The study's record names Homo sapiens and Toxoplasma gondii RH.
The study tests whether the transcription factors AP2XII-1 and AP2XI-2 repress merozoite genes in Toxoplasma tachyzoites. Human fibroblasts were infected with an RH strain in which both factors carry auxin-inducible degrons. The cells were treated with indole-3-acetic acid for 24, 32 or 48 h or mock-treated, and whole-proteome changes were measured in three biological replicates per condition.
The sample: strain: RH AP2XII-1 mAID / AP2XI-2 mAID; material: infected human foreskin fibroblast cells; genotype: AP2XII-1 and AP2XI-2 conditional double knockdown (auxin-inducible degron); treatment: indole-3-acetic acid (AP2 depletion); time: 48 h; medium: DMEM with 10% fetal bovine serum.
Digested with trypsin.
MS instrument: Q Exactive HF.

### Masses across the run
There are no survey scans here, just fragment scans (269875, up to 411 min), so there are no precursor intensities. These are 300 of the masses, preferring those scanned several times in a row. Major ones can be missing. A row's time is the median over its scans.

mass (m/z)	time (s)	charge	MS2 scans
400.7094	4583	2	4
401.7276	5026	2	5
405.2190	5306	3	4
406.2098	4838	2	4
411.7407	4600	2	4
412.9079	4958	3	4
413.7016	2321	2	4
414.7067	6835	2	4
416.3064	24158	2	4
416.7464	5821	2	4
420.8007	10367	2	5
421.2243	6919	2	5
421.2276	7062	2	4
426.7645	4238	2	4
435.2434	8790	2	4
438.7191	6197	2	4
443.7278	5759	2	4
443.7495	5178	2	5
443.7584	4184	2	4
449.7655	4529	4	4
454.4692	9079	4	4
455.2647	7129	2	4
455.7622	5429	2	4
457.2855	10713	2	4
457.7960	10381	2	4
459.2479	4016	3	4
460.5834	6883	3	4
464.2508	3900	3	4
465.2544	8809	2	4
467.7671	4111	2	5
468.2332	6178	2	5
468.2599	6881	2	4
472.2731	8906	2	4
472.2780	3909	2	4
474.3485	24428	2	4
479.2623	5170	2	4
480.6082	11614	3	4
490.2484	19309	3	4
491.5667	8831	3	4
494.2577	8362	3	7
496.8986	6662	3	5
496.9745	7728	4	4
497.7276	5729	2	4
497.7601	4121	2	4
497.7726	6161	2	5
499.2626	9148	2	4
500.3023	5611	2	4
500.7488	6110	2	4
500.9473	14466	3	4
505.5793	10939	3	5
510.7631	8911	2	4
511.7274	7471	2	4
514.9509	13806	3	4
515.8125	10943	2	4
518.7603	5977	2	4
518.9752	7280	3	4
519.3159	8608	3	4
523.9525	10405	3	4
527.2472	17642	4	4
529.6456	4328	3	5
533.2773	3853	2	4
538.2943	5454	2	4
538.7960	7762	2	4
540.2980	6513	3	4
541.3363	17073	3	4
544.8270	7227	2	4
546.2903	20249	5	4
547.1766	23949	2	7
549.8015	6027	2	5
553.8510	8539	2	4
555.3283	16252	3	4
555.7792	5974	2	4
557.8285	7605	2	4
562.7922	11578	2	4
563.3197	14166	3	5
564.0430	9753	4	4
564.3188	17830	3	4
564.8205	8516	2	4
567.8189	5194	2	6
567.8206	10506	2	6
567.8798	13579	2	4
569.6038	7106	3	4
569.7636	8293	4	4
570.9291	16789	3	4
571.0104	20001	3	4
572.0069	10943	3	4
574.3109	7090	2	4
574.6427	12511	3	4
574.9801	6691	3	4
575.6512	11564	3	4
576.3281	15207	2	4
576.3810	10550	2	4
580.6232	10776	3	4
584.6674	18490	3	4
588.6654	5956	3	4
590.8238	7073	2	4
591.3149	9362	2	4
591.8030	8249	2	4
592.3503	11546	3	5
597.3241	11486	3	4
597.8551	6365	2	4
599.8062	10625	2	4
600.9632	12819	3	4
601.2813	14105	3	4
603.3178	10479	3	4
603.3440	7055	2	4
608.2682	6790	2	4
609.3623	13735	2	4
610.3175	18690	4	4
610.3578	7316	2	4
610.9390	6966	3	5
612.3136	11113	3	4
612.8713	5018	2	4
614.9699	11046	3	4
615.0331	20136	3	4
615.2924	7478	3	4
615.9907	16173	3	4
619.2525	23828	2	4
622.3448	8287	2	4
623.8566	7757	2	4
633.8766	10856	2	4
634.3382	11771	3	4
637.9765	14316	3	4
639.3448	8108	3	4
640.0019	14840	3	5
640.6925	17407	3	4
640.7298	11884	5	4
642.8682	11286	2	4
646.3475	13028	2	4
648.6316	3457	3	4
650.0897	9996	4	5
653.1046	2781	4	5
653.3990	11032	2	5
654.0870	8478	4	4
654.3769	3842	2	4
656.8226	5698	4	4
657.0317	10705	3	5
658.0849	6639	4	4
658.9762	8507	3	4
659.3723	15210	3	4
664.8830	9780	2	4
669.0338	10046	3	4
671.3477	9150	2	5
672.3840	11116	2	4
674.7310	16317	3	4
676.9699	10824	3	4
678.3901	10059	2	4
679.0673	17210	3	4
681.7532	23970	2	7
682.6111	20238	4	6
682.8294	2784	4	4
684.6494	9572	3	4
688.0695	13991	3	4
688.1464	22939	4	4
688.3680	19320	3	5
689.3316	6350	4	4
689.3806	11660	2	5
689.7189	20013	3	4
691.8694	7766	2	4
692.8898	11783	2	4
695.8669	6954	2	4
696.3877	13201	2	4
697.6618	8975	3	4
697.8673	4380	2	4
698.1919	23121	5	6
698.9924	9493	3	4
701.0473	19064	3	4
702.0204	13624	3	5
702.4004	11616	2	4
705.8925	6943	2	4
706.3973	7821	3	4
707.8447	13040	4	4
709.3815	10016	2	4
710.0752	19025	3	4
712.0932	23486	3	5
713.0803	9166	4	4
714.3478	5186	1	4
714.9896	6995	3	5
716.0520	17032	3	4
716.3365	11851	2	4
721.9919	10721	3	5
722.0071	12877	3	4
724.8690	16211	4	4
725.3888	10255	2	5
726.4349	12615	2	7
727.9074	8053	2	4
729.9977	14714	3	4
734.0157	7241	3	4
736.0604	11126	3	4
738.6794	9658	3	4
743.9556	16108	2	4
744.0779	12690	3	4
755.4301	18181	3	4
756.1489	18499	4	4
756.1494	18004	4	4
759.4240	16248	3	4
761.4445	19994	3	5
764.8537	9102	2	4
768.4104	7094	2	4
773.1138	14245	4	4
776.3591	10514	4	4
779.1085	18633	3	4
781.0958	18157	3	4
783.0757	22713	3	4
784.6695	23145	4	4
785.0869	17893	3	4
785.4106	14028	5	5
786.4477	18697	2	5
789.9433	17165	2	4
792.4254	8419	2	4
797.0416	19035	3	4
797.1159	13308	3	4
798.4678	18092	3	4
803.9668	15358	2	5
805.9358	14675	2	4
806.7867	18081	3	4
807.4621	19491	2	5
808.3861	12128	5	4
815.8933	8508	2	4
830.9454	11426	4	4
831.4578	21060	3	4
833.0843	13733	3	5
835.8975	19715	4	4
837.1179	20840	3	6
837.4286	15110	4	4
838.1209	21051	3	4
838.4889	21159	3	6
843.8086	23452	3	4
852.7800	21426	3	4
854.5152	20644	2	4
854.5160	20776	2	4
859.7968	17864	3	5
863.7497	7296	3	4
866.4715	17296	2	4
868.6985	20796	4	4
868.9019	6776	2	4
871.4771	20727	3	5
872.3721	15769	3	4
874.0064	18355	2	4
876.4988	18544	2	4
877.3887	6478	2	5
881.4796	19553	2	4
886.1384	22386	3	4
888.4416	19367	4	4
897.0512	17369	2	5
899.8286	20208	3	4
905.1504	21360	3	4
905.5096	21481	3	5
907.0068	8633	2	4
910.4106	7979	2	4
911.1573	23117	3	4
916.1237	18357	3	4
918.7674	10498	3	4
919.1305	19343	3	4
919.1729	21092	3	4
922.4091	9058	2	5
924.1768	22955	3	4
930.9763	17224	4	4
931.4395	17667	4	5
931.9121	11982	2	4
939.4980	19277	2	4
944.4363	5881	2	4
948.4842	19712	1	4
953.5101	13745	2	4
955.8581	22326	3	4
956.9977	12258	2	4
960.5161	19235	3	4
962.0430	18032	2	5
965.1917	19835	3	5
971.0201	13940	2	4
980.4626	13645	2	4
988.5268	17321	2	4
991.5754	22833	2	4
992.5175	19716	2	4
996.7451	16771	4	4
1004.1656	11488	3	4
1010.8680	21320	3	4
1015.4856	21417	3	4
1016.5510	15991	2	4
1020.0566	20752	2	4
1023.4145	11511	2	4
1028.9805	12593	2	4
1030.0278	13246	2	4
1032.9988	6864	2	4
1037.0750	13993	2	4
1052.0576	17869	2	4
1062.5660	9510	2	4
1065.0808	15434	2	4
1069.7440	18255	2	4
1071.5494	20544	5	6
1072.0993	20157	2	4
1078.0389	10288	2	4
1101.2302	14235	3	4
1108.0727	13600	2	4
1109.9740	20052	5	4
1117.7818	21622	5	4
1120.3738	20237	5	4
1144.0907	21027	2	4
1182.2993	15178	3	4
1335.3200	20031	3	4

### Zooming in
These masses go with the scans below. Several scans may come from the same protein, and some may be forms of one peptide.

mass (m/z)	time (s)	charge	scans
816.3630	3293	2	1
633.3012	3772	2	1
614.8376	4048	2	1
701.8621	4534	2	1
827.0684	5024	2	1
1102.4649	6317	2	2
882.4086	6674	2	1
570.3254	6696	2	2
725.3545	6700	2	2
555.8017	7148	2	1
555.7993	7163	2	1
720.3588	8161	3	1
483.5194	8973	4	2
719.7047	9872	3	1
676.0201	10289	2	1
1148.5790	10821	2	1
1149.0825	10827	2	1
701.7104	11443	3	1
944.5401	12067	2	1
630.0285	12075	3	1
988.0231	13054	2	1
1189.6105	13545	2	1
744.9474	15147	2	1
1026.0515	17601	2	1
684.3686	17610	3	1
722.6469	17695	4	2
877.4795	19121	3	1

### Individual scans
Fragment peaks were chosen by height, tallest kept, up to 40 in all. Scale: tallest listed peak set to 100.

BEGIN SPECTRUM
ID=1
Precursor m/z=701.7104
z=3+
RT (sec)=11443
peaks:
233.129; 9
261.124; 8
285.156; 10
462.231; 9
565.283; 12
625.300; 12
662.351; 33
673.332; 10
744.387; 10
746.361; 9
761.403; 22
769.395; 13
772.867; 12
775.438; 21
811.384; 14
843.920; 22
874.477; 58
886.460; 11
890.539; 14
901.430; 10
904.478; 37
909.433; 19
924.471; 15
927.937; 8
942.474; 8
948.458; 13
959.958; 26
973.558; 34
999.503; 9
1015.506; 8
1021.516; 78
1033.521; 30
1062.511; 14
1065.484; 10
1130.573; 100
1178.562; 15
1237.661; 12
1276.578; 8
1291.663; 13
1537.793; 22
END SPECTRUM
First choice: KLYC[+57.0215]PVLVPEELSIAESR
Reliability: 0.99
Fragment assignments: 462.23 -> y4 | 565.28 -> b4 | 662.35 -> y6 | 761.40 -> b6 | 775.44 -> y7 | 886.46 -> y8-H2O | 904.48 -> y8 | 973.56 -> b8 | 1015.51 -> y9-H2O | 1033.52 -> y9 | 1130.57 -> y10

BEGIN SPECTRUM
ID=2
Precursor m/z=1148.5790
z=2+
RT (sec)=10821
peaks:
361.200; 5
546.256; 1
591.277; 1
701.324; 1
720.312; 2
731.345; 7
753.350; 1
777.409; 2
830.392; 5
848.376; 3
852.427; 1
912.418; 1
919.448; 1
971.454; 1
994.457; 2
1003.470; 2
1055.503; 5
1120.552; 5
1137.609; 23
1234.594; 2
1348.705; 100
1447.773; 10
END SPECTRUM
First choice: YAENLEQVPNPPLVGPTDWR picked at isotope +1
Reliability: 0.90
Fragment assignments: 361.20 -> y2 | 591.28 -> b5 | 720.31 -> b6 | 731.35 -> y6 | 848.38 -> b7 | 1137.61 -> y10 | 1348.71 -> y12 | 1447.77 -> y13

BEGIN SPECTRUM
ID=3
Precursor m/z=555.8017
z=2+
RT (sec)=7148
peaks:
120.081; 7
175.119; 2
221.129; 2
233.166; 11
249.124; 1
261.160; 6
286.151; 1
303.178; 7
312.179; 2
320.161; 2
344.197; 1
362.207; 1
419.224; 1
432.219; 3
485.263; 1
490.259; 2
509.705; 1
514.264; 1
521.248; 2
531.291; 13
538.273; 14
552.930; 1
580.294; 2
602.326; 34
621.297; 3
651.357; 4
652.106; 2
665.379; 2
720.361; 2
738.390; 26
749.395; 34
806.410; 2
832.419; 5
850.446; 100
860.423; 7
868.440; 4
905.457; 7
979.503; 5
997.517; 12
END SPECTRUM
First choice: LFTFAVEQR
Reliability: 0.99
Fragment assignments: 120.08 -> imm(F) | 175.12 -> y1 | 221.13 -> int FT-CO | 233.17 -> a2 | 249.12 -> int FT | 261.16 -> b2 | 286.15 -> y2-NH3 | 303.18 -> y2 | 320.16 -> int TFA | 344.20 -> b3-H2O | 362.21 -> b3 | 432.22 -> y3 | 490.26 -> y8-H2O++ | 514.26 -> y4-NH3 | 531.29 -> y4 | 602.33 -> y5 | 749.40 -> y6 | 850.45 -> y7 | 979.50 -> y8-H2O | 997.52 -> y8

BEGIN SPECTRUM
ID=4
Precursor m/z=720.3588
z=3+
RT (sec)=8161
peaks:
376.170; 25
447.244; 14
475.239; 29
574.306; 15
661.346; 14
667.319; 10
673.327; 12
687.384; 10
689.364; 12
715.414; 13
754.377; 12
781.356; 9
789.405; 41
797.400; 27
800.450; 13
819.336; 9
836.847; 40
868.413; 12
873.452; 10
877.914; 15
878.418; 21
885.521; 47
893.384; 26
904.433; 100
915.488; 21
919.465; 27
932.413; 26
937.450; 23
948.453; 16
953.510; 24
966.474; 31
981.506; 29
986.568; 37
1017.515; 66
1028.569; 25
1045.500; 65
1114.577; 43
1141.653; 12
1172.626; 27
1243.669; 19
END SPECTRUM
First choice: AM[+15.9949]EADRELLPLN[+0.9840]GAGC[+57.0215]VGLR
Reliability: 0.90
Fragment assignments: 661.35 -> y6 | 789.41 -> y8 | 819.34 -> b7 | 868.41 -> b8-CH4SO | 904.43 -> y9 | 932.41 -> b8 | 981.51 -> b9-CH4SO | 1017.52 -> y10 | 1045.50 -> b9 | 1114.58 -> y11

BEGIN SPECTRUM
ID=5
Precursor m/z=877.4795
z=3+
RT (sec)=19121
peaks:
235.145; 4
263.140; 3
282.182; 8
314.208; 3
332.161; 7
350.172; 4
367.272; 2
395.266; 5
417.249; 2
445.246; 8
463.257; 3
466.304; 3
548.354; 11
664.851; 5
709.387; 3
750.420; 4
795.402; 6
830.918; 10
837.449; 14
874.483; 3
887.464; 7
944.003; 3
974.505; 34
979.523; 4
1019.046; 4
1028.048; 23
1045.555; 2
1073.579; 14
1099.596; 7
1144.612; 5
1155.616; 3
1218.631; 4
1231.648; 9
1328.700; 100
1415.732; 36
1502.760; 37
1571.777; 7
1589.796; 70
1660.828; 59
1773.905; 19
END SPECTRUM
First choice: YVSLLPALLASSSPSAVHSSDFLLR
Reliability: 0.99
Fragment assignments: 235.15 -> a2 | 263.14 -> b2 | 282.18 -> int LPA | 314.21 -> int SLL | 332.16 -> b3-H2O | 350.17 -> b3 | 395.27 -> int LLPA | 445.25 -> b4-H2O | 463.26 -> b4 | 466.30 -> int PALLA | 548.35 -> y4 | 664.85 -> y12++ | 750.42 -> y6 | 795.40 -> y15++ | 830.92 -> y16++ | 837.45 -> y7 | 887.46 -> y17++ | 944.00 -> y18++ | 974.51 -> y8 | 979.52 -> y19++ | 1019.05 -> y20-H2O++ | 1028.05 -> y20++ | 1073.58 -> y9 | 1144.61 -> y10 | 1231.65 -> y11 | 1328.70 -> y12 | 1415.73 -> y13 | 1502.76 -> y14 | 1571.78 -> y15-H2O | 1589.80 -> y15 | 1660.83 -> y16 | 1773.91 -> y17

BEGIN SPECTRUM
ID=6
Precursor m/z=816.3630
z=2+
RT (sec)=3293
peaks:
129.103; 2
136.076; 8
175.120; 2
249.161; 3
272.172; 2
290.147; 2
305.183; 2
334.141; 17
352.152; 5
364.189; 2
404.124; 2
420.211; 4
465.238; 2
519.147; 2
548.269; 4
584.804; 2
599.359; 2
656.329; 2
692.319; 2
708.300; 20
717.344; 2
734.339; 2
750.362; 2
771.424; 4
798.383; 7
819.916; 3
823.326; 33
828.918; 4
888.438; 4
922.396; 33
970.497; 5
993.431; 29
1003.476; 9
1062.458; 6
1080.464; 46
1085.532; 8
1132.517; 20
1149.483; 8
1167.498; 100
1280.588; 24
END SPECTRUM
First choice: STYLSSAVDC[+57.0215]QDSAK
Reliability: 0.99
Fragment assignments: 129.10 -> y1-H2O | 136.08 -> imm(Y) | 305.18 -> y3 | 334.14 -> b3-H2O | 352.15 -> b3 | 364.19 -> int YLS | 404.12 -> int DC[+57.0215]Q | 420.21 -> y4 | 465.24 -> b4 | 548.27 -> y5 | 692.32 -> b7-H2O | 708.30 -> y6 | 823.33 -> y7 | 922.40 -> y8 | 993.43 -> y9 | 1062.46 -> y10-H2O | 1080.46 -> y10 | 1149.48 -> y11-H2O | 1167.50 -> y11 | 1280.59 -> y12

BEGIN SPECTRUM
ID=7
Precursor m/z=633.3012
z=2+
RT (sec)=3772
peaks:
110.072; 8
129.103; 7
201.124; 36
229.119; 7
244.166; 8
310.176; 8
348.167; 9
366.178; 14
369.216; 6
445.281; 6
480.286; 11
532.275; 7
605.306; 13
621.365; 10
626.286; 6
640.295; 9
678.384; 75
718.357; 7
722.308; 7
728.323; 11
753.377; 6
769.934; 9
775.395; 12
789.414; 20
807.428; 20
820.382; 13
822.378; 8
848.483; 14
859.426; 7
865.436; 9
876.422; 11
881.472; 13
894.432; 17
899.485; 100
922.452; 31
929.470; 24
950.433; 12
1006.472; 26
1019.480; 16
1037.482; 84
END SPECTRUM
First choice: DLDDEPTGLYK
Reliability: 0.99
Fragment assignments: 129.10 -> y1-H2O | 201.12 -> a2 | 229.12 -> b2 | 310.18 -> y2 | 369.22 -> int PTGL | 480.29 -> y4 | 532.28 -> int PTGLY | 678.38 -> y6 | 789.41 -> y7-H2O | 807.43 -> y7 | 922.45 -> y8 | 1019.48 -> y9-H2O | 1037.48 -> y9
Likely also present: DLHPDLEGQLK (2+), giving 366.18 -> b3 | 445.28 -> y4 | 820.38 -> b7 | 899.49 -> y8

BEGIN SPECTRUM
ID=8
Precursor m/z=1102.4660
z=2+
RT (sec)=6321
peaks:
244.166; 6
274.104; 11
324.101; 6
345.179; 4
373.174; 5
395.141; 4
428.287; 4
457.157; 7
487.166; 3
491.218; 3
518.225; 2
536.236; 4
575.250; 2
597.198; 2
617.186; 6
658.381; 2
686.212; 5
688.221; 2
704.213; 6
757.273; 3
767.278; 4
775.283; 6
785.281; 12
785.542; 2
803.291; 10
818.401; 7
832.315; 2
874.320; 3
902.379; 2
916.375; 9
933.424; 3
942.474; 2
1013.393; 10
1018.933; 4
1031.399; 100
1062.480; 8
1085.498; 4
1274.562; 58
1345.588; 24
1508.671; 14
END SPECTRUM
First choice: SADVYC[+57.0215]YAPDEDC[+57.0215]SVLDPK
Reliability: 0.99
Fragment assignments: 244.17 -> y2 | 274.10 -> b3 | 324.10 -> int YC[+57.0215] | 345.18 -> a4 | 373.17 -> b4 | 395.14 -> int C[+57.0215]YA | 457.16 -> int PDED | 487.17 -> int YC[+57.0215]Y | 518.23 -> b5-H2O | 536.24 -> b5 | 617.19 -> int PDEDC[+57.0215] | 658.38 -> y6 | 818.40 -> y7 | 916.38 -> y15++ | 933.42 -> y8 | 1062.48 -> y9 | 1274.56 -> y11 | 1345.59 -> y12 | 1508.67 -> y13

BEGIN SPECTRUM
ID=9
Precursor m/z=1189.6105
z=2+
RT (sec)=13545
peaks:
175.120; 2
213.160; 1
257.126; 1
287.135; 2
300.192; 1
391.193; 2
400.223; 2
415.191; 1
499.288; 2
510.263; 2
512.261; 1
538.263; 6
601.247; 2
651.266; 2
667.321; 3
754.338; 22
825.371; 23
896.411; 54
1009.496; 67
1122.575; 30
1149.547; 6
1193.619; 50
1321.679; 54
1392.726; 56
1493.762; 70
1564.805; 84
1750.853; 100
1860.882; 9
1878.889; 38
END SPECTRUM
First choice: LVSAQQGEATAQAIIAASEFSER picked at isotope +1
Reliability: 0.99
Fragment assignments: 175.12 -> y1 | 213.16 -> b2 | 257.13 -> int QQ | 287.14 -> y2-NH3 | 300.19 -> b3 | 391.19 -> y3 | 415.19 -> int SAQQ | 499.29 -> b5 | 538.26 -> y4 | 754.34 -> y6 | 825.37 -> y7 | 896.41 -> y8 | 1009.50 -> y9 | 1122.58 -> y10 | 1193.62 -> y11 | 1321.68 -> y12 | 1392.73 -> y13 | 1493.76 -> y14 | 1564.81 -> y15 | 1750.85 -> y17

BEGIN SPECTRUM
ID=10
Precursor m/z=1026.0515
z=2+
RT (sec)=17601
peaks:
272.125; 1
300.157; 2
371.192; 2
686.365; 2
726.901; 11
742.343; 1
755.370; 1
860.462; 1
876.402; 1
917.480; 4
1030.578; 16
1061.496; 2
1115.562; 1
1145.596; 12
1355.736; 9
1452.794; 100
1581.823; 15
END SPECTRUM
First choice: VAEAVEPPIDLGYIYVFR
Reliability: 0.99
Fragment assignments: 272.13 -> int AEA | 300.16 -> b3 | 371.19 -> b4 | 726.90 -> y12++ | 860.46 -> y6 | 917.48 -> y7 | 1030.58 -> y8 | 1145.60 -> y9 | 1355.74 -> y11 | 1452.79 -> y12 | 1581.82 -> y13

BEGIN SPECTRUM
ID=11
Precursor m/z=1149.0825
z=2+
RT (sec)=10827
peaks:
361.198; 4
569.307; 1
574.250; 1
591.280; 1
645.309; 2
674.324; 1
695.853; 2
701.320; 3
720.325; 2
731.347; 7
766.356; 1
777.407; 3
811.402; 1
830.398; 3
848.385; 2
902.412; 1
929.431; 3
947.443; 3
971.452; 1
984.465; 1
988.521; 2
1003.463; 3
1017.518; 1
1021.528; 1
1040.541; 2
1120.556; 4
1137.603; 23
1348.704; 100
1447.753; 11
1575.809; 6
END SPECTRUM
First choice: YAENLEQVPNPPLVGPTDWR picked at isotope +2
Reliability: 0.90
Fragment assignments: 361.20 -> y2 | 569.31 -> y10++ | 574.25 -> b5-NH3 | 591.28 -> b5 | 674.32 -> y5 | 720.33 -> b6 | 731.35 -> y6 | 848.39 -> b7 | 929.43 -> b8-H2O | 947.44 -> b8 | 1040.54 -> y9 | 1137.60 -> y10 | 1348.70 -> y12 | 1447.75 -> y13 | 1575.81 -> y14

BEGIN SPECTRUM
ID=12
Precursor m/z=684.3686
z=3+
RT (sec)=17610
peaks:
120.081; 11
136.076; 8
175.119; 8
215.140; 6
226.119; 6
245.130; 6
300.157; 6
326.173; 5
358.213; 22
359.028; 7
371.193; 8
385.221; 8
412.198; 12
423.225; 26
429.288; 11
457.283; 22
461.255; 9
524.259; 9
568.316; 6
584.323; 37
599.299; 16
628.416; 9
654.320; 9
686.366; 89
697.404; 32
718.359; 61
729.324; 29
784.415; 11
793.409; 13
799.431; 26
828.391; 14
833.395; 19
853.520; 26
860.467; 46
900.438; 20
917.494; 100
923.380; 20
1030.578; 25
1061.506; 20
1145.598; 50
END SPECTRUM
The same neutral mass as scan 10, in a different charge state and at about the same time. Shared peaks include that scan's b3, b4, y6, y7, y8 and y9.
First choice: VAEAVEPPIDLGYIYVFR
Reliability: 0.99
Fragment assignments: 120.08 -> imm(F) | 136.08 -> imm(Y) | 175.12 -> y1 | 300.16 -> b3 | 326.17 -> int VEP | 371.19 -> b4 | 423.23 -> int VEPP | 584.32 -> y4 | 599.30 -> b6 | 697.40 -> y5 | 793.41 -> b8 | 860.47 -> y6 | 917.49 -> y7 | 1030.58 -> y8 | 1145.60 -> y9

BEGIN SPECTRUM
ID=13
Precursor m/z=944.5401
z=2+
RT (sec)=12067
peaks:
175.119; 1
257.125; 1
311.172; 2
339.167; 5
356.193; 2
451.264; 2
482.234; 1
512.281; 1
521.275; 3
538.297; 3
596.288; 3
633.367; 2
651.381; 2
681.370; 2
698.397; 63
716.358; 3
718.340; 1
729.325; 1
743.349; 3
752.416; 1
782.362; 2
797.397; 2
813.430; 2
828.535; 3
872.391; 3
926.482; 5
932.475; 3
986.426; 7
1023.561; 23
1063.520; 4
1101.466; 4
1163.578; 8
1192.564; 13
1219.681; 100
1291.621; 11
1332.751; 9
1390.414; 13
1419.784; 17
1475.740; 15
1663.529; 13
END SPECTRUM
First choice: QQVLSLPVPLDPAVQQR
Reliability: 0.99
Fragment assignments: 175.12 -> y1 | 257.13 -> b2 | 339.17 -> b3-NH3 | 356.19 -> b3 | 451.26 -> b4-H2O | 512.28 -> y9++ | 538.30 -> b5-H2O | 651.38 -> b6-H2O | 681.37 -> y6-NH3 | 698.40 -> y6 | 813.43 -> y7 | 1023.56 -> y9 | 1219.68 -> y11 | 1332.75 -> y12 | 1419.78 -> y13
Likely also present: NPAQALVEMTLAEQQSR (2+), giving 482.23 -> b5 | 932.48 -> y8 | 1063.52 -> y9 | 1192.56 -> y10

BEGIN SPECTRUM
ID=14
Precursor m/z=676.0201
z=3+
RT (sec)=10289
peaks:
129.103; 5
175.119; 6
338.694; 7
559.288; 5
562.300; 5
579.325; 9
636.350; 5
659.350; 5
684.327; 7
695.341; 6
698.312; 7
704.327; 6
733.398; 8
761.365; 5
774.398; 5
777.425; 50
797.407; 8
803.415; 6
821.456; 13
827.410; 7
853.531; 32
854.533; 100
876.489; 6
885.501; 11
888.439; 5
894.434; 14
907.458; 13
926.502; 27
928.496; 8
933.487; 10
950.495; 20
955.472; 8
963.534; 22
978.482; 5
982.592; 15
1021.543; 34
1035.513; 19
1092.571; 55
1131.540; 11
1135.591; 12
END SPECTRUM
First choice: AGAGLAYLETDSVTPQLYR picked at isotope +1
Reliability: 0.90
Fragment assignments: 175.12 -> y1 | 338.69 -> y5++ | 562.30 -> y4-NH3 | 579.33 -> y4 | 659.35 -> y5-NH3 | 777.43 -> y6 | 876.49 -> y7 | 963.53 -> y8 | 1131.54 -> b12-H2O

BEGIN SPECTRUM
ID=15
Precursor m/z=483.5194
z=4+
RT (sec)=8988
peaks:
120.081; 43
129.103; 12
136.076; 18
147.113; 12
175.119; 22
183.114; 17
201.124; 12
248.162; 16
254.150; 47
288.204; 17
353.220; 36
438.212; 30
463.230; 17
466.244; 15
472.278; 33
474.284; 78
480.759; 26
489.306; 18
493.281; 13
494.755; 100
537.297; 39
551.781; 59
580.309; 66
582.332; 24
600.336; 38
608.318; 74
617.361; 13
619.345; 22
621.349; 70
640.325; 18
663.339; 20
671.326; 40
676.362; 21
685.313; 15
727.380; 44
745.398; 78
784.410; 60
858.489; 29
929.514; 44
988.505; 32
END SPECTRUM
First choice: LPDHLAHFGINVQQLTK
Reliability: 0.99
Fragment assignments: 120.08 -> imm(F) | 129.10 -> y1-H2O | 147.11 -> y1 | 248.16 -> y2 | 463.23 -> b4 | 466.24 -> b8++ | 472.28 -> y8++ | 489.31 -> y4 | 494.76 -> b9++ | 600.34 -> y5-NH3 | 608.32 -> b11++ | 617.36 -> y5 | 671.33 -> int PDHLAH | 784.41 -> b7 | 988.51 -> b9

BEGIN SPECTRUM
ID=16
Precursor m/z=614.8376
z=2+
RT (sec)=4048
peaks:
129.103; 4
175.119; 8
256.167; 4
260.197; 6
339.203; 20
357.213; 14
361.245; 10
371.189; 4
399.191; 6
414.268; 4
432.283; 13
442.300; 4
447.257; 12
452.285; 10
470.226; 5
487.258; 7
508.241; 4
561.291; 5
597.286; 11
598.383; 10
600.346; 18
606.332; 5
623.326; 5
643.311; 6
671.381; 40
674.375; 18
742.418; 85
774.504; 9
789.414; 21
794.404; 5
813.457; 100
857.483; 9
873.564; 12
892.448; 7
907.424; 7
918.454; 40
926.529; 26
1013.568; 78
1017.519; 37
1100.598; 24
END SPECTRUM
First choice: QSSLAAALQSPR
Reliability: 0.99
Fragment assignments: 175.12 -> y1 | 256.17 -> int LAA | 399.19 -> b4-NH3 | 470.23 -> b5-NH3 | 487.26 -> b5 | 600.35 -> y5 | 606.33 -> prec-NH3++ | 671.38 -> y6 | 742.42 -> b8 | 813.46 -> y8 | 926.53 -> y9 | 1013.57 -> y10 | 1100.60 -> y11

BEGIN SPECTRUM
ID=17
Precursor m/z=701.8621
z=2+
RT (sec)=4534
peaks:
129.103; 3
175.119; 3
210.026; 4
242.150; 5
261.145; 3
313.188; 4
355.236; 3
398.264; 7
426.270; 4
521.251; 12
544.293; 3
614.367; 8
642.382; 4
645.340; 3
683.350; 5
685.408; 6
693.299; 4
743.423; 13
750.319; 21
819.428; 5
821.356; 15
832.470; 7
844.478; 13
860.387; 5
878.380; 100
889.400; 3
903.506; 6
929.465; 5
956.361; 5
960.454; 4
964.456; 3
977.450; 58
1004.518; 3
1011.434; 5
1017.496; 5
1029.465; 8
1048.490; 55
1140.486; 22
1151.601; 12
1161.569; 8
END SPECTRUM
First choice: AGLLAVGAGGDVC[+57.0215]SR
Reliability: 0.99
Fragment assignments: 175.12 -> y1 | 242.15 -> b3 | 355.24 -> b4 | 426.27 -> b5 | 521.25 -> y4 | 693.30 -> y6 | 750.32 -> y7 | 821.36 -> y8 | 878.38 -> y9 | 977.45 -> y10 | 1048.49 -> y11 | 1161.57 -> y12

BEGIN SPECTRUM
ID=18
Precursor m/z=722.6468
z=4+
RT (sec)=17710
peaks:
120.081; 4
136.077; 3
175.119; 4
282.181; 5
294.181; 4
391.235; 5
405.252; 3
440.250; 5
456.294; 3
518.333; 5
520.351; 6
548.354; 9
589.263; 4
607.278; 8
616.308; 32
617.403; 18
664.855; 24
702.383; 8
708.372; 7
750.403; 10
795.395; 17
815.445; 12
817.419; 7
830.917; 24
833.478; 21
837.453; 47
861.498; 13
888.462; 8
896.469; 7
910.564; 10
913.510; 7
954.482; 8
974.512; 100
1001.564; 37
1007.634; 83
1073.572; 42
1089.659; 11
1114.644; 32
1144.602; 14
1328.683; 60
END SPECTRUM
Relative to scan 5, the neutral mass is about 257.14 Da heavier. Shared peaks include that scan's y7, y8, y9, y10, y12, y12++, y15++ and y16++.
First choice: EKYVSLLPALLASSSPSAVHSSDFLLR
Reliability: 0.99
Fragment assignments: 120.08 -> imm(F) | 136.08 -> imm(Y) | 175.12 -> y1 | 282.18 -> int LPA | 391.24 -> int KYV | 548.35 -> y4 | 664.86 -> y12++ | 702.38 -> b6-H2O | 708.37 -> y13++ | 750.40 -> y6 | 795.40 -> y15++ | 830.92 -> y16++ | 833.48 -> b7 | 837.45 -> y7 | 913.51 -> b8-NH3 | 974.51 -> y8 | 1001.56 -> b9 | 1073.57 -> y9 | 1114.64 -> b10 | 1144.60 -> y10 | 1328.68 -> y12

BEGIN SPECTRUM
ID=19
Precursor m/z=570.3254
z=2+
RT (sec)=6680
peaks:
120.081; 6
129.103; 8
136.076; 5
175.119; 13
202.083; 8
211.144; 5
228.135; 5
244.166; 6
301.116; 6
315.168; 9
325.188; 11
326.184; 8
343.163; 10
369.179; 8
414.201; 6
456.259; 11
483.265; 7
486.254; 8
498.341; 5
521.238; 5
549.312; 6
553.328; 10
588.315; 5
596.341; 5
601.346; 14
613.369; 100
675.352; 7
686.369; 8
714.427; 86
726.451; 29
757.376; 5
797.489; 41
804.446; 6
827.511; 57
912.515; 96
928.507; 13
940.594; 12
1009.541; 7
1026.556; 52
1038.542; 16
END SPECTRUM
First choice: INDALPEVLR
Reliability: 0.99
Fragment assignments: 175.12 -> y1 | 211.14 -> int LP | 228.14 -> b2 | 301.12 -> int NDA | 315.17 -> a3 | 343.16 -> b3 | 414.20 -> b4 | 596.34 -> y5-NH3 | 613.37 -> y5 | 726.45 -> y6 | 797.49 -> y7 | 912.52 -> y8 | 1009.54 -> y9-NH3 | 1026.56 -> y9

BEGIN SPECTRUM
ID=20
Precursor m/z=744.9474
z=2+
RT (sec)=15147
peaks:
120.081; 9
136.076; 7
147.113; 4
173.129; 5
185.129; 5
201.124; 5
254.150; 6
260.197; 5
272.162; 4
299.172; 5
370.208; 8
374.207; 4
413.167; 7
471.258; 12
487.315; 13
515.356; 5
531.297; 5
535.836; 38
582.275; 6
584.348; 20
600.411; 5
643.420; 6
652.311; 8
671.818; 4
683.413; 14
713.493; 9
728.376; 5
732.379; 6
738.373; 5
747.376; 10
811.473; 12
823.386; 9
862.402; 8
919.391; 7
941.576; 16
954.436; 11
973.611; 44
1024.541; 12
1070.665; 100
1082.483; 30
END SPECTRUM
First choice: LASFPPYLIVQLK
Reliability: 0.99
Fragment assignments: 120.08 -> imm(F) | 136.08 -> imm(Y) | 147.11 -> y1 | 185.13 -> b2 | 254.15 -> b3-H2O | 260.20 -> y2 | 272.16 -> b3 | 374.21 -> int PYL | 471.26 -> int PPYL | 535.84 -> y9++ | 584.35 -> int PPYLI | 600.41 -> y5 | 683.41 -> int PPYLIV | 713.49 -> y6 | 973.61 -> y8 | 1070.67 -> y9

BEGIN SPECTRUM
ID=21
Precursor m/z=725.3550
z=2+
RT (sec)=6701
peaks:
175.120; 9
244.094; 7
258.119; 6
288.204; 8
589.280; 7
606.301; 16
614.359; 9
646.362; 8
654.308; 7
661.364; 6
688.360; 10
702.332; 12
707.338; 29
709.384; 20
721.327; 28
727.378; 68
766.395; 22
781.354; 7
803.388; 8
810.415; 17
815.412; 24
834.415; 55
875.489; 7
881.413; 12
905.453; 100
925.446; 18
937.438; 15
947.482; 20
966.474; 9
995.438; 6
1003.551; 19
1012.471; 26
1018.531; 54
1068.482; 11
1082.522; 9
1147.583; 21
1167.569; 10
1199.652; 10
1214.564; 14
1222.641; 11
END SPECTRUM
First choice: STNELALDW[+31.9898]NVR
Reliability: 0.85
Fragment assignments: 175.12 -> y1 | 589.28 -> y4-NH3 | 606.30 -> y4 | 721.33 -> y5 | 834.42 -> y6 | 905.45 -> y7 | 1018.53 -> y8 | 1147.58 -> y9

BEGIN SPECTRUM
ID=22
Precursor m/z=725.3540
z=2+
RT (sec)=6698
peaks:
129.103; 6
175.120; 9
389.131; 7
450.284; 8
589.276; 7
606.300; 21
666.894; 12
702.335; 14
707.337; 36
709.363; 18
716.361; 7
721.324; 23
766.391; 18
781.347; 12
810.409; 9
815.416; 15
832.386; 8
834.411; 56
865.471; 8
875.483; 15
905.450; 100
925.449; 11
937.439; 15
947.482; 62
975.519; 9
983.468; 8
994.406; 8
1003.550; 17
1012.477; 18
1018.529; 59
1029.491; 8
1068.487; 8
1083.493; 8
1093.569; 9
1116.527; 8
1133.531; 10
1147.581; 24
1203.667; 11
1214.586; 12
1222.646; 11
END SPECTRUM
The same precursor as scan 21 and at about the same time. Recurring here: scan 21's y1, y4, y5, y6, y7, y8 and y9.
First choice: STNELALDW[+31.9898]NVR
Reliability: 0.85
Fragment assignments: 175.12 -> y1 | 589.28 -> y4-NH3 | 606.30 -> y4 | 721.32 -> y5 | 834.41 -> y6 | 905.45 -> y7 | 1018.53 -> y8 | 1147.58 -> y9

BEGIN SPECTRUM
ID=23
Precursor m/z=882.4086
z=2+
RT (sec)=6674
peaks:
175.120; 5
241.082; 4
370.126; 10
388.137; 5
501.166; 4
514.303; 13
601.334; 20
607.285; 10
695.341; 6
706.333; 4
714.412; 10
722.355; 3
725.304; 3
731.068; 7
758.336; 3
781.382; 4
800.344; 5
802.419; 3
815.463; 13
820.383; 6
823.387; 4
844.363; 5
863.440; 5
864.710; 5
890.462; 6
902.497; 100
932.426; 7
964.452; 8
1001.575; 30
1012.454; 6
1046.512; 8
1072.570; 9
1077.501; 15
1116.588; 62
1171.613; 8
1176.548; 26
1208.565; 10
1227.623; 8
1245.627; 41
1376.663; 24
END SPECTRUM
First choice: EEEMEDVSTLSPLER
Reliability: 0.99
Fragment assignments: 175.12 -> y1 | 241.08 -> b2-H2O | 370.13 -> b3-H2O | 388.14 -> b3 | 501.17 -> b4-H2O | 514.30 -> y4 | 601.33 -> y5 | 714.41 -> y6 | 815.46 -> y7 | 902.50 -> y8 | 1001.58 -> y9 | 1116.59 -> y10 | 1227.62 -> y11-H2O | 1245.63 -> y11 | 1376.66 -> y12

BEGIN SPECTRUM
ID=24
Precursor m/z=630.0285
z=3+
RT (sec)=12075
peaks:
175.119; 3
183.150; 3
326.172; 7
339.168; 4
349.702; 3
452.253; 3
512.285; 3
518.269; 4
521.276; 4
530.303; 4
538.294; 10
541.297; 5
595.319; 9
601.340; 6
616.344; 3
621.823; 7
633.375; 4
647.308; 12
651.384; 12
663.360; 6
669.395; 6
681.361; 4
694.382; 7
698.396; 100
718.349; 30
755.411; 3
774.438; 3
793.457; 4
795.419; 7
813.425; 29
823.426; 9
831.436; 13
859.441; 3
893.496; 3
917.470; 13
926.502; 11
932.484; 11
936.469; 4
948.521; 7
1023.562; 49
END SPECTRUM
Same neutral mass as scan 13, in a different charge state and at about the same time. The peaks in common include scan 13's y1, y6, y7, y9 and y9++.
First choice: QQVLSLPVPLDPAVQQR
Reliability: 0.99
Fragment assignments: 175.12 -> y1 | 326.17 -> int PLD | 339.17 -> b3-NH3 | 349.70 -> y6++ | 452.25 -> b4-NH3 | 512.29 -> y9++ | 530.30 -> y4 | 538.29 -> b5-H2O | 601.34 -> y5 | 651.38 -> b6-H2O | 669.40 -> b6 | 698.40 -> y6 | 795.42 -> y7-H2O | 813.43 -> y7 | 926.50 -> y8 | 1023.56 -> y9

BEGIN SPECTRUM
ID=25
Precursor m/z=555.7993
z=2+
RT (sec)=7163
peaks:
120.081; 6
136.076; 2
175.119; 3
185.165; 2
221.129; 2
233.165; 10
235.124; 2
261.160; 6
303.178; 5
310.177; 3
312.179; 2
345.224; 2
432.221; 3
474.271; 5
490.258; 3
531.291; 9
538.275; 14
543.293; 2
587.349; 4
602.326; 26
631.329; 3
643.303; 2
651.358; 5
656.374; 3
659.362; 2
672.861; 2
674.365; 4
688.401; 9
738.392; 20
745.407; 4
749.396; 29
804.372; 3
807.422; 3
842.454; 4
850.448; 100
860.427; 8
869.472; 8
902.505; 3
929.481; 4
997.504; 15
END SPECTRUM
Same precursor as scan 3 and at about the same time. Recurring here: that scan's y1, y2, y3, y4, y5, y6, y7 and y8.
First choice: LFTFAVEQR
Reliability: 0.90
Fragment assignments: 120.08 -> imm(F) | 175.12 -> y1 | 233.17 -> a2 | 261.16 -> b2 | 303.18 -> y2 | 432.22 -> y3 | 490.26 -> y8-H2O++ | 531.29 -> y4 | 602.33 -> y5 | 749.40 -> y6 | 850.45 -> y7 | 997.50 -> y8

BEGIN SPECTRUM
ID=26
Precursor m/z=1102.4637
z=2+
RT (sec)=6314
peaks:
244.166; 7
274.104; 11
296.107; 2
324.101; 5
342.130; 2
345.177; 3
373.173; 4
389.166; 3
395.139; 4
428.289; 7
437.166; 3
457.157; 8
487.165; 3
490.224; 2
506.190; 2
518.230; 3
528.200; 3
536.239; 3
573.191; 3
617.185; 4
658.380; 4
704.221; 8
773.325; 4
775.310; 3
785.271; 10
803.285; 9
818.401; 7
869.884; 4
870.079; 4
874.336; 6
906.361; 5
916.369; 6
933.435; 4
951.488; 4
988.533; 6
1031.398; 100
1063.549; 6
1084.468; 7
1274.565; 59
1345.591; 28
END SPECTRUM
Same precursor as scan 8 and at about the same time. The peaks in common include that scan's b5, y2, y6, y7, y8, y11, y12 and y15++.
First choice: SADVYC[+57.0215]YAPDEDC[+57.0215]SVLDPK
Reliability: 0.99
Fragment assignments: 244.17 -> y2 | 274.10 -> b3 | 342.13 -> int PDE | 345.18 -> a4 | 373.17 -> b4 | 395.14 -> int C[+57.0215]YA | 457.16 -> int PDED | 487.17 -> int YC[+57.0215]Y | 518.23 -> b5-H2O | 536.24 -> b5 | 617.19 -> int PDEDC[+57.0215] | 658.38 -> y6 | 704.22 -> int PDEDC[+57.0215]S | 818.40 -> y7 | 916.37 -> y15++ | 933.44 -> y8 | 1274.57 -> y11 | 1345.59 -> y12

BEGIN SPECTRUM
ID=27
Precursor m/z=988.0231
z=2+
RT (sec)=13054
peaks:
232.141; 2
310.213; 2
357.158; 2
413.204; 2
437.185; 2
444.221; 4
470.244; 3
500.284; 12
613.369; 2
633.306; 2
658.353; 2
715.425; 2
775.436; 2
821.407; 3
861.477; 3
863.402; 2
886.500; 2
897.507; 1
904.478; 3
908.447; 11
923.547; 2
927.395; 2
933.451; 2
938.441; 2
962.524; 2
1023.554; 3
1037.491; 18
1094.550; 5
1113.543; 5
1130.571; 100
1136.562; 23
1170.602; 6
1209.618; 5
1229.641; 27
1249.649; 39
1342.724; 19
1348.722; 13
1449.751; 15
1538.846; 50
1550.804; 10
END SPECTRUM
Against scan 1, the neutral mass is about 128.08 Da lighter. Recurring here: that scan's y7, y8 and y10.
First choice: LYC[+57.0215]PVLVPEELSIAESR
Reliability: 0.90
Fragment assignments: 310.21 -> int PVL | 357.16 -> int C[+57.0215]PV | 437.19 -> b3 | 444.22 -> y4-H2O | 470.24 -> int C[+57.0215]PVL | 633.31 -> b5 | 775.44 -> y7 | 904.48 -> y8 | 1113.54 -> y10-NH3 | 1130.57 -> y10 | 1229.64 -> y11 | 1342.72 -> y12 | 1538.85 -> y14

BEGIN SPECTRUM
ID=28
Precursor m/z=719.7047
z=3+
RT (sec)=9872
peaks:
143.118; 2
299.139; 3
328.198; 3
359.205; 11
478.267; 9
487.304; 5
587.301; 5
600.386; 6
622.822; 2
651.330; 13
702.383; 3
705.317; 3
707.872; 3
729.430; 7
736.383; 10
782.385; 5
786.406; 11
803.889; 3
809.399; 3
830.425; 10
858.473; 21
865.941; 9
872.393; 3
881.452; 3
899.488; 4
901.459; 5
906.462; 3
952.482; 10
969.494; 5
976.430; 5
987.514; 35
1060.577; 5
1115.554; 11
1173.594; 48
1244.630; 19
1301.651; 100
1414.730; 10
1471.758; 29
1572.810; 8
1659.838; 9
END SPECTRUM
First choice: GLGGAAASTGIGAWEEELKPSR
Reliability: 0.99
Fragment assignments: 143.12 -> a2 | 359.21 -> y3 | 487.30 -> y4 | 587.30 -> y9++ | 600.39 -> y5 | 622.82 -> y10++ | 651.33 -> y11++ | 707.87 -> y12++ | 729.43 -> y6 | 736.38 -> y13++ | 830.43 -> y15++ | 858.47 -> y7 | 865.94 -> y16++ | 901.46 -> y17++ | 987.51 -> y8 | 1173.59 -> y9 | 1244.63 -> y10 | 1301.65 -> y11 | 1414.73 -> y12 | 1471.76 -> y13 | 1572.81 -> y14 | 1659.84 -> y15

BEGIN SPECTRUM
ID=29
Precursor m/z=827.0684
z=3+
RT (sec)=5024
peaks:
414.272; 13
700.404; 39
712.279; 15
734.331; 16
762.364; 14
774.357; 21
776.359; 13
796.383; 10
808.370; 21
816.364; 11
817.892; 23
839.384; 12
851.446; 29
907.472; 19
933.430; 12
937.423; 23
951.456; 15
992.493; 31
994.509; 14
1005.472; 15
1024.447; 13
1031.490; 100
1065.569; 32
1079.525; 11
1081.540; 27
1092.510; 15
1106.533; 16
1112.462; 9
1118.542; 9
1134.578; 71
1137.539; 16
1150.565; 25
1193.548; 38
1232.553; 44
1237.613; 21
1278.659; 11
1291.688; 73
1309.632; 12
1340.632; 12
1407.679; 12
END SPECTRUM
First choice: SQSLPPEDGTDISAEVGGEVQPHK picked at isotope +2
Reliability: 0.60
Fragment assignments: 851.45 -> y8 | 1031.49 -> y20++ | 1079.53 -> y21-NH3++ | 1150.57 -> y11 | 1237.61 -> y12

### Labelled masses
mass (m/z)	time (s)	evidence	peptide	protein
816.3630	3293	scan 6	STYLSSAVDC[+57.0215]QDSAK	ubiquitinyl hydrolase 1 (A0A0F7UXW5)
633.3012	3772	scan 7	DLDDEPTGLYK	ubiquitinyl hydrolase 1 (A0A0F7UXW5)
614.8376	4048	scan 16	QSSLAAALQSPR	ubiquitinyl hydrolase 1 (A0A0F7UXW5)
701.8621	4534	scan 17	AGLLAVGAGGDVC[+57.0215]SR	ubiquitinyl hydrolase 1 (A0A0F7UXW5)
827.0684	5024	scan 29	SQSLPPEDGTDISAEVGGEVQPHK picked at isotope +2 (uncertain)	ubiquitinyl hydrolase 1 (A0A0F7UXW5), if the peptide is right
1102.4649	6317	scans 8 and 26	SADVYC[+57.0215]YAPDEDC[+57.0215]SVLDPK	ubiquitinyl hydrolase 1 (A0A0F7UXW5)
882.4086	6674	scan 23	EEEMEDVSTLSPLER	ubiquitinyl hydrolase 1 (A0A0F7UXW5)
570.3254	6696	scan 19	INDALPEVLR	ubiquitinyl hydrolase 1 (A0A0F7UXW5)
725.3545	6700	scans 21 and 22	STNELALDW[+31.9898]NVR	ubiquitinyl hydrolase 1 (A0A0F7UXW5)
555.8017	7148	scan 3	LFTFAVEQR	ubiquitinyl hydrolase 1 (A0A0F7UXW5)
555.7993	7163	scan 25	LFTFAVEQR	ubiquitinyl hydrolase 1 (A0A0F7UXW5)
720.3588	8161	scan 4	AM[+15.9949]EADRELLPLN[+0.9840]GAGC[+57.0215]VGLR	ubiquitinyl hydrolase 1 (A0A0F7UXW5)
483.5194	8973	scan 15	LPDHLAHFGINVQQLTK	ubiquitinyl hydrolase 1 (A0A0F7UXW5)
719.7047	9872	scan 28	GLGGAAASTGIGAWEEELKPSR	ubiquitinyl hydrolase 1 (A0A0F7UXW5)
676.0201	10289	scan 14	AGAGLAYLETDSVTPQLYR picked at isotope +1	ubiquitinyl hydrolase 1 (A0A0F7UXW5)
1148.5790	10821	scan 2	YAENLEQVPNPPLVGPTDWR picked at isotope +1	ubiquitinyl hydrolase 1 (A0A0F7UXW5)
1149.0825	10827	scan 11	YAENLEQVPNPPLVGPTDWR picked at isotope +2	ubiquitinyl hydrolase 1 (A0A0F7UXW5)
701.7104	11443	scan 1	KLYC[+57.0215]PVLVPEELSIAESR	ubiquitinyl hydrolase 1 (A0A0F7UXW5)
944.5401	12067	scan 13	QQVLSLPVPLDPAVQQR	ubiquitinyl hydrolase 1 (A0A0F7UXW5)
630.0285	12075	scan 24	QQVLSLPVPLDPAVQQR	ubiquitinyl hydrolase 1 (A0A0F7UXW5)
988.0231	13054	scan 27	LYC[+57.0215]PVLVPEELSIAESR	ubiquitinyl hydrolase 1 (A0A0F7UXW5)
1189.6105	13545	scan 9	LVSAQQGEATAQAIIAASEFSER picked at isotope +1	ubiquitinyl hydrolase 1 (A0A0F7UXW5)
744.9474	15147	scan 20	LASFPPYLIVQLK	ubiquitinyl hydrolase 1 (A0A0F7UXW5)
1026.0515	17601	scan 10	VAEAVEPPIDLGYIYVFR	ubiquitinyl hydrolase 1 (A0A0F7UXW5)
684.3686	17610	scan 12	VAEAVEPPIDLGYIYVFR	ubiquitinyl hydrolase 1 (A0A0F7UXW5)
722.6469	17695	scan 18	EKYVSLLPALLASSSPSAVHSSDFLLR	ubiquitinyl hydrolase 1 (A0A0F7UXW5)
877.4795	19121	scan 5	YVSLLPALLASSSPSAVHSSDFLLR	ubiquitinyl hydrolase 1 (A0A0F7UXW5)

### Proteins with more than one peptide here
- Scans 1, 2, 3, 4, 5, 6, 7, 8, 9, 10, 11, 12, 13, 14, 15, 16, 17, 18, 19, 20, 21, 22, 23, 24, 25, 26, 27 and 28: 22 peptides of ubiquitinyl hydrolase 1 (BN1205_034340, A0A0F7UXW5, Toxoplasma gondii). These scans cover residues 220-234, 252-261, 272-313, 377-412, 416-427, 433-452, 475-513, 551-569, 616-638, 655-663, 679-695, 812-824, 836-853, 962-976, 1004-1018, 1022-1032 and 1067-1084 of its 1090 residues. Scan 29 may belong here too.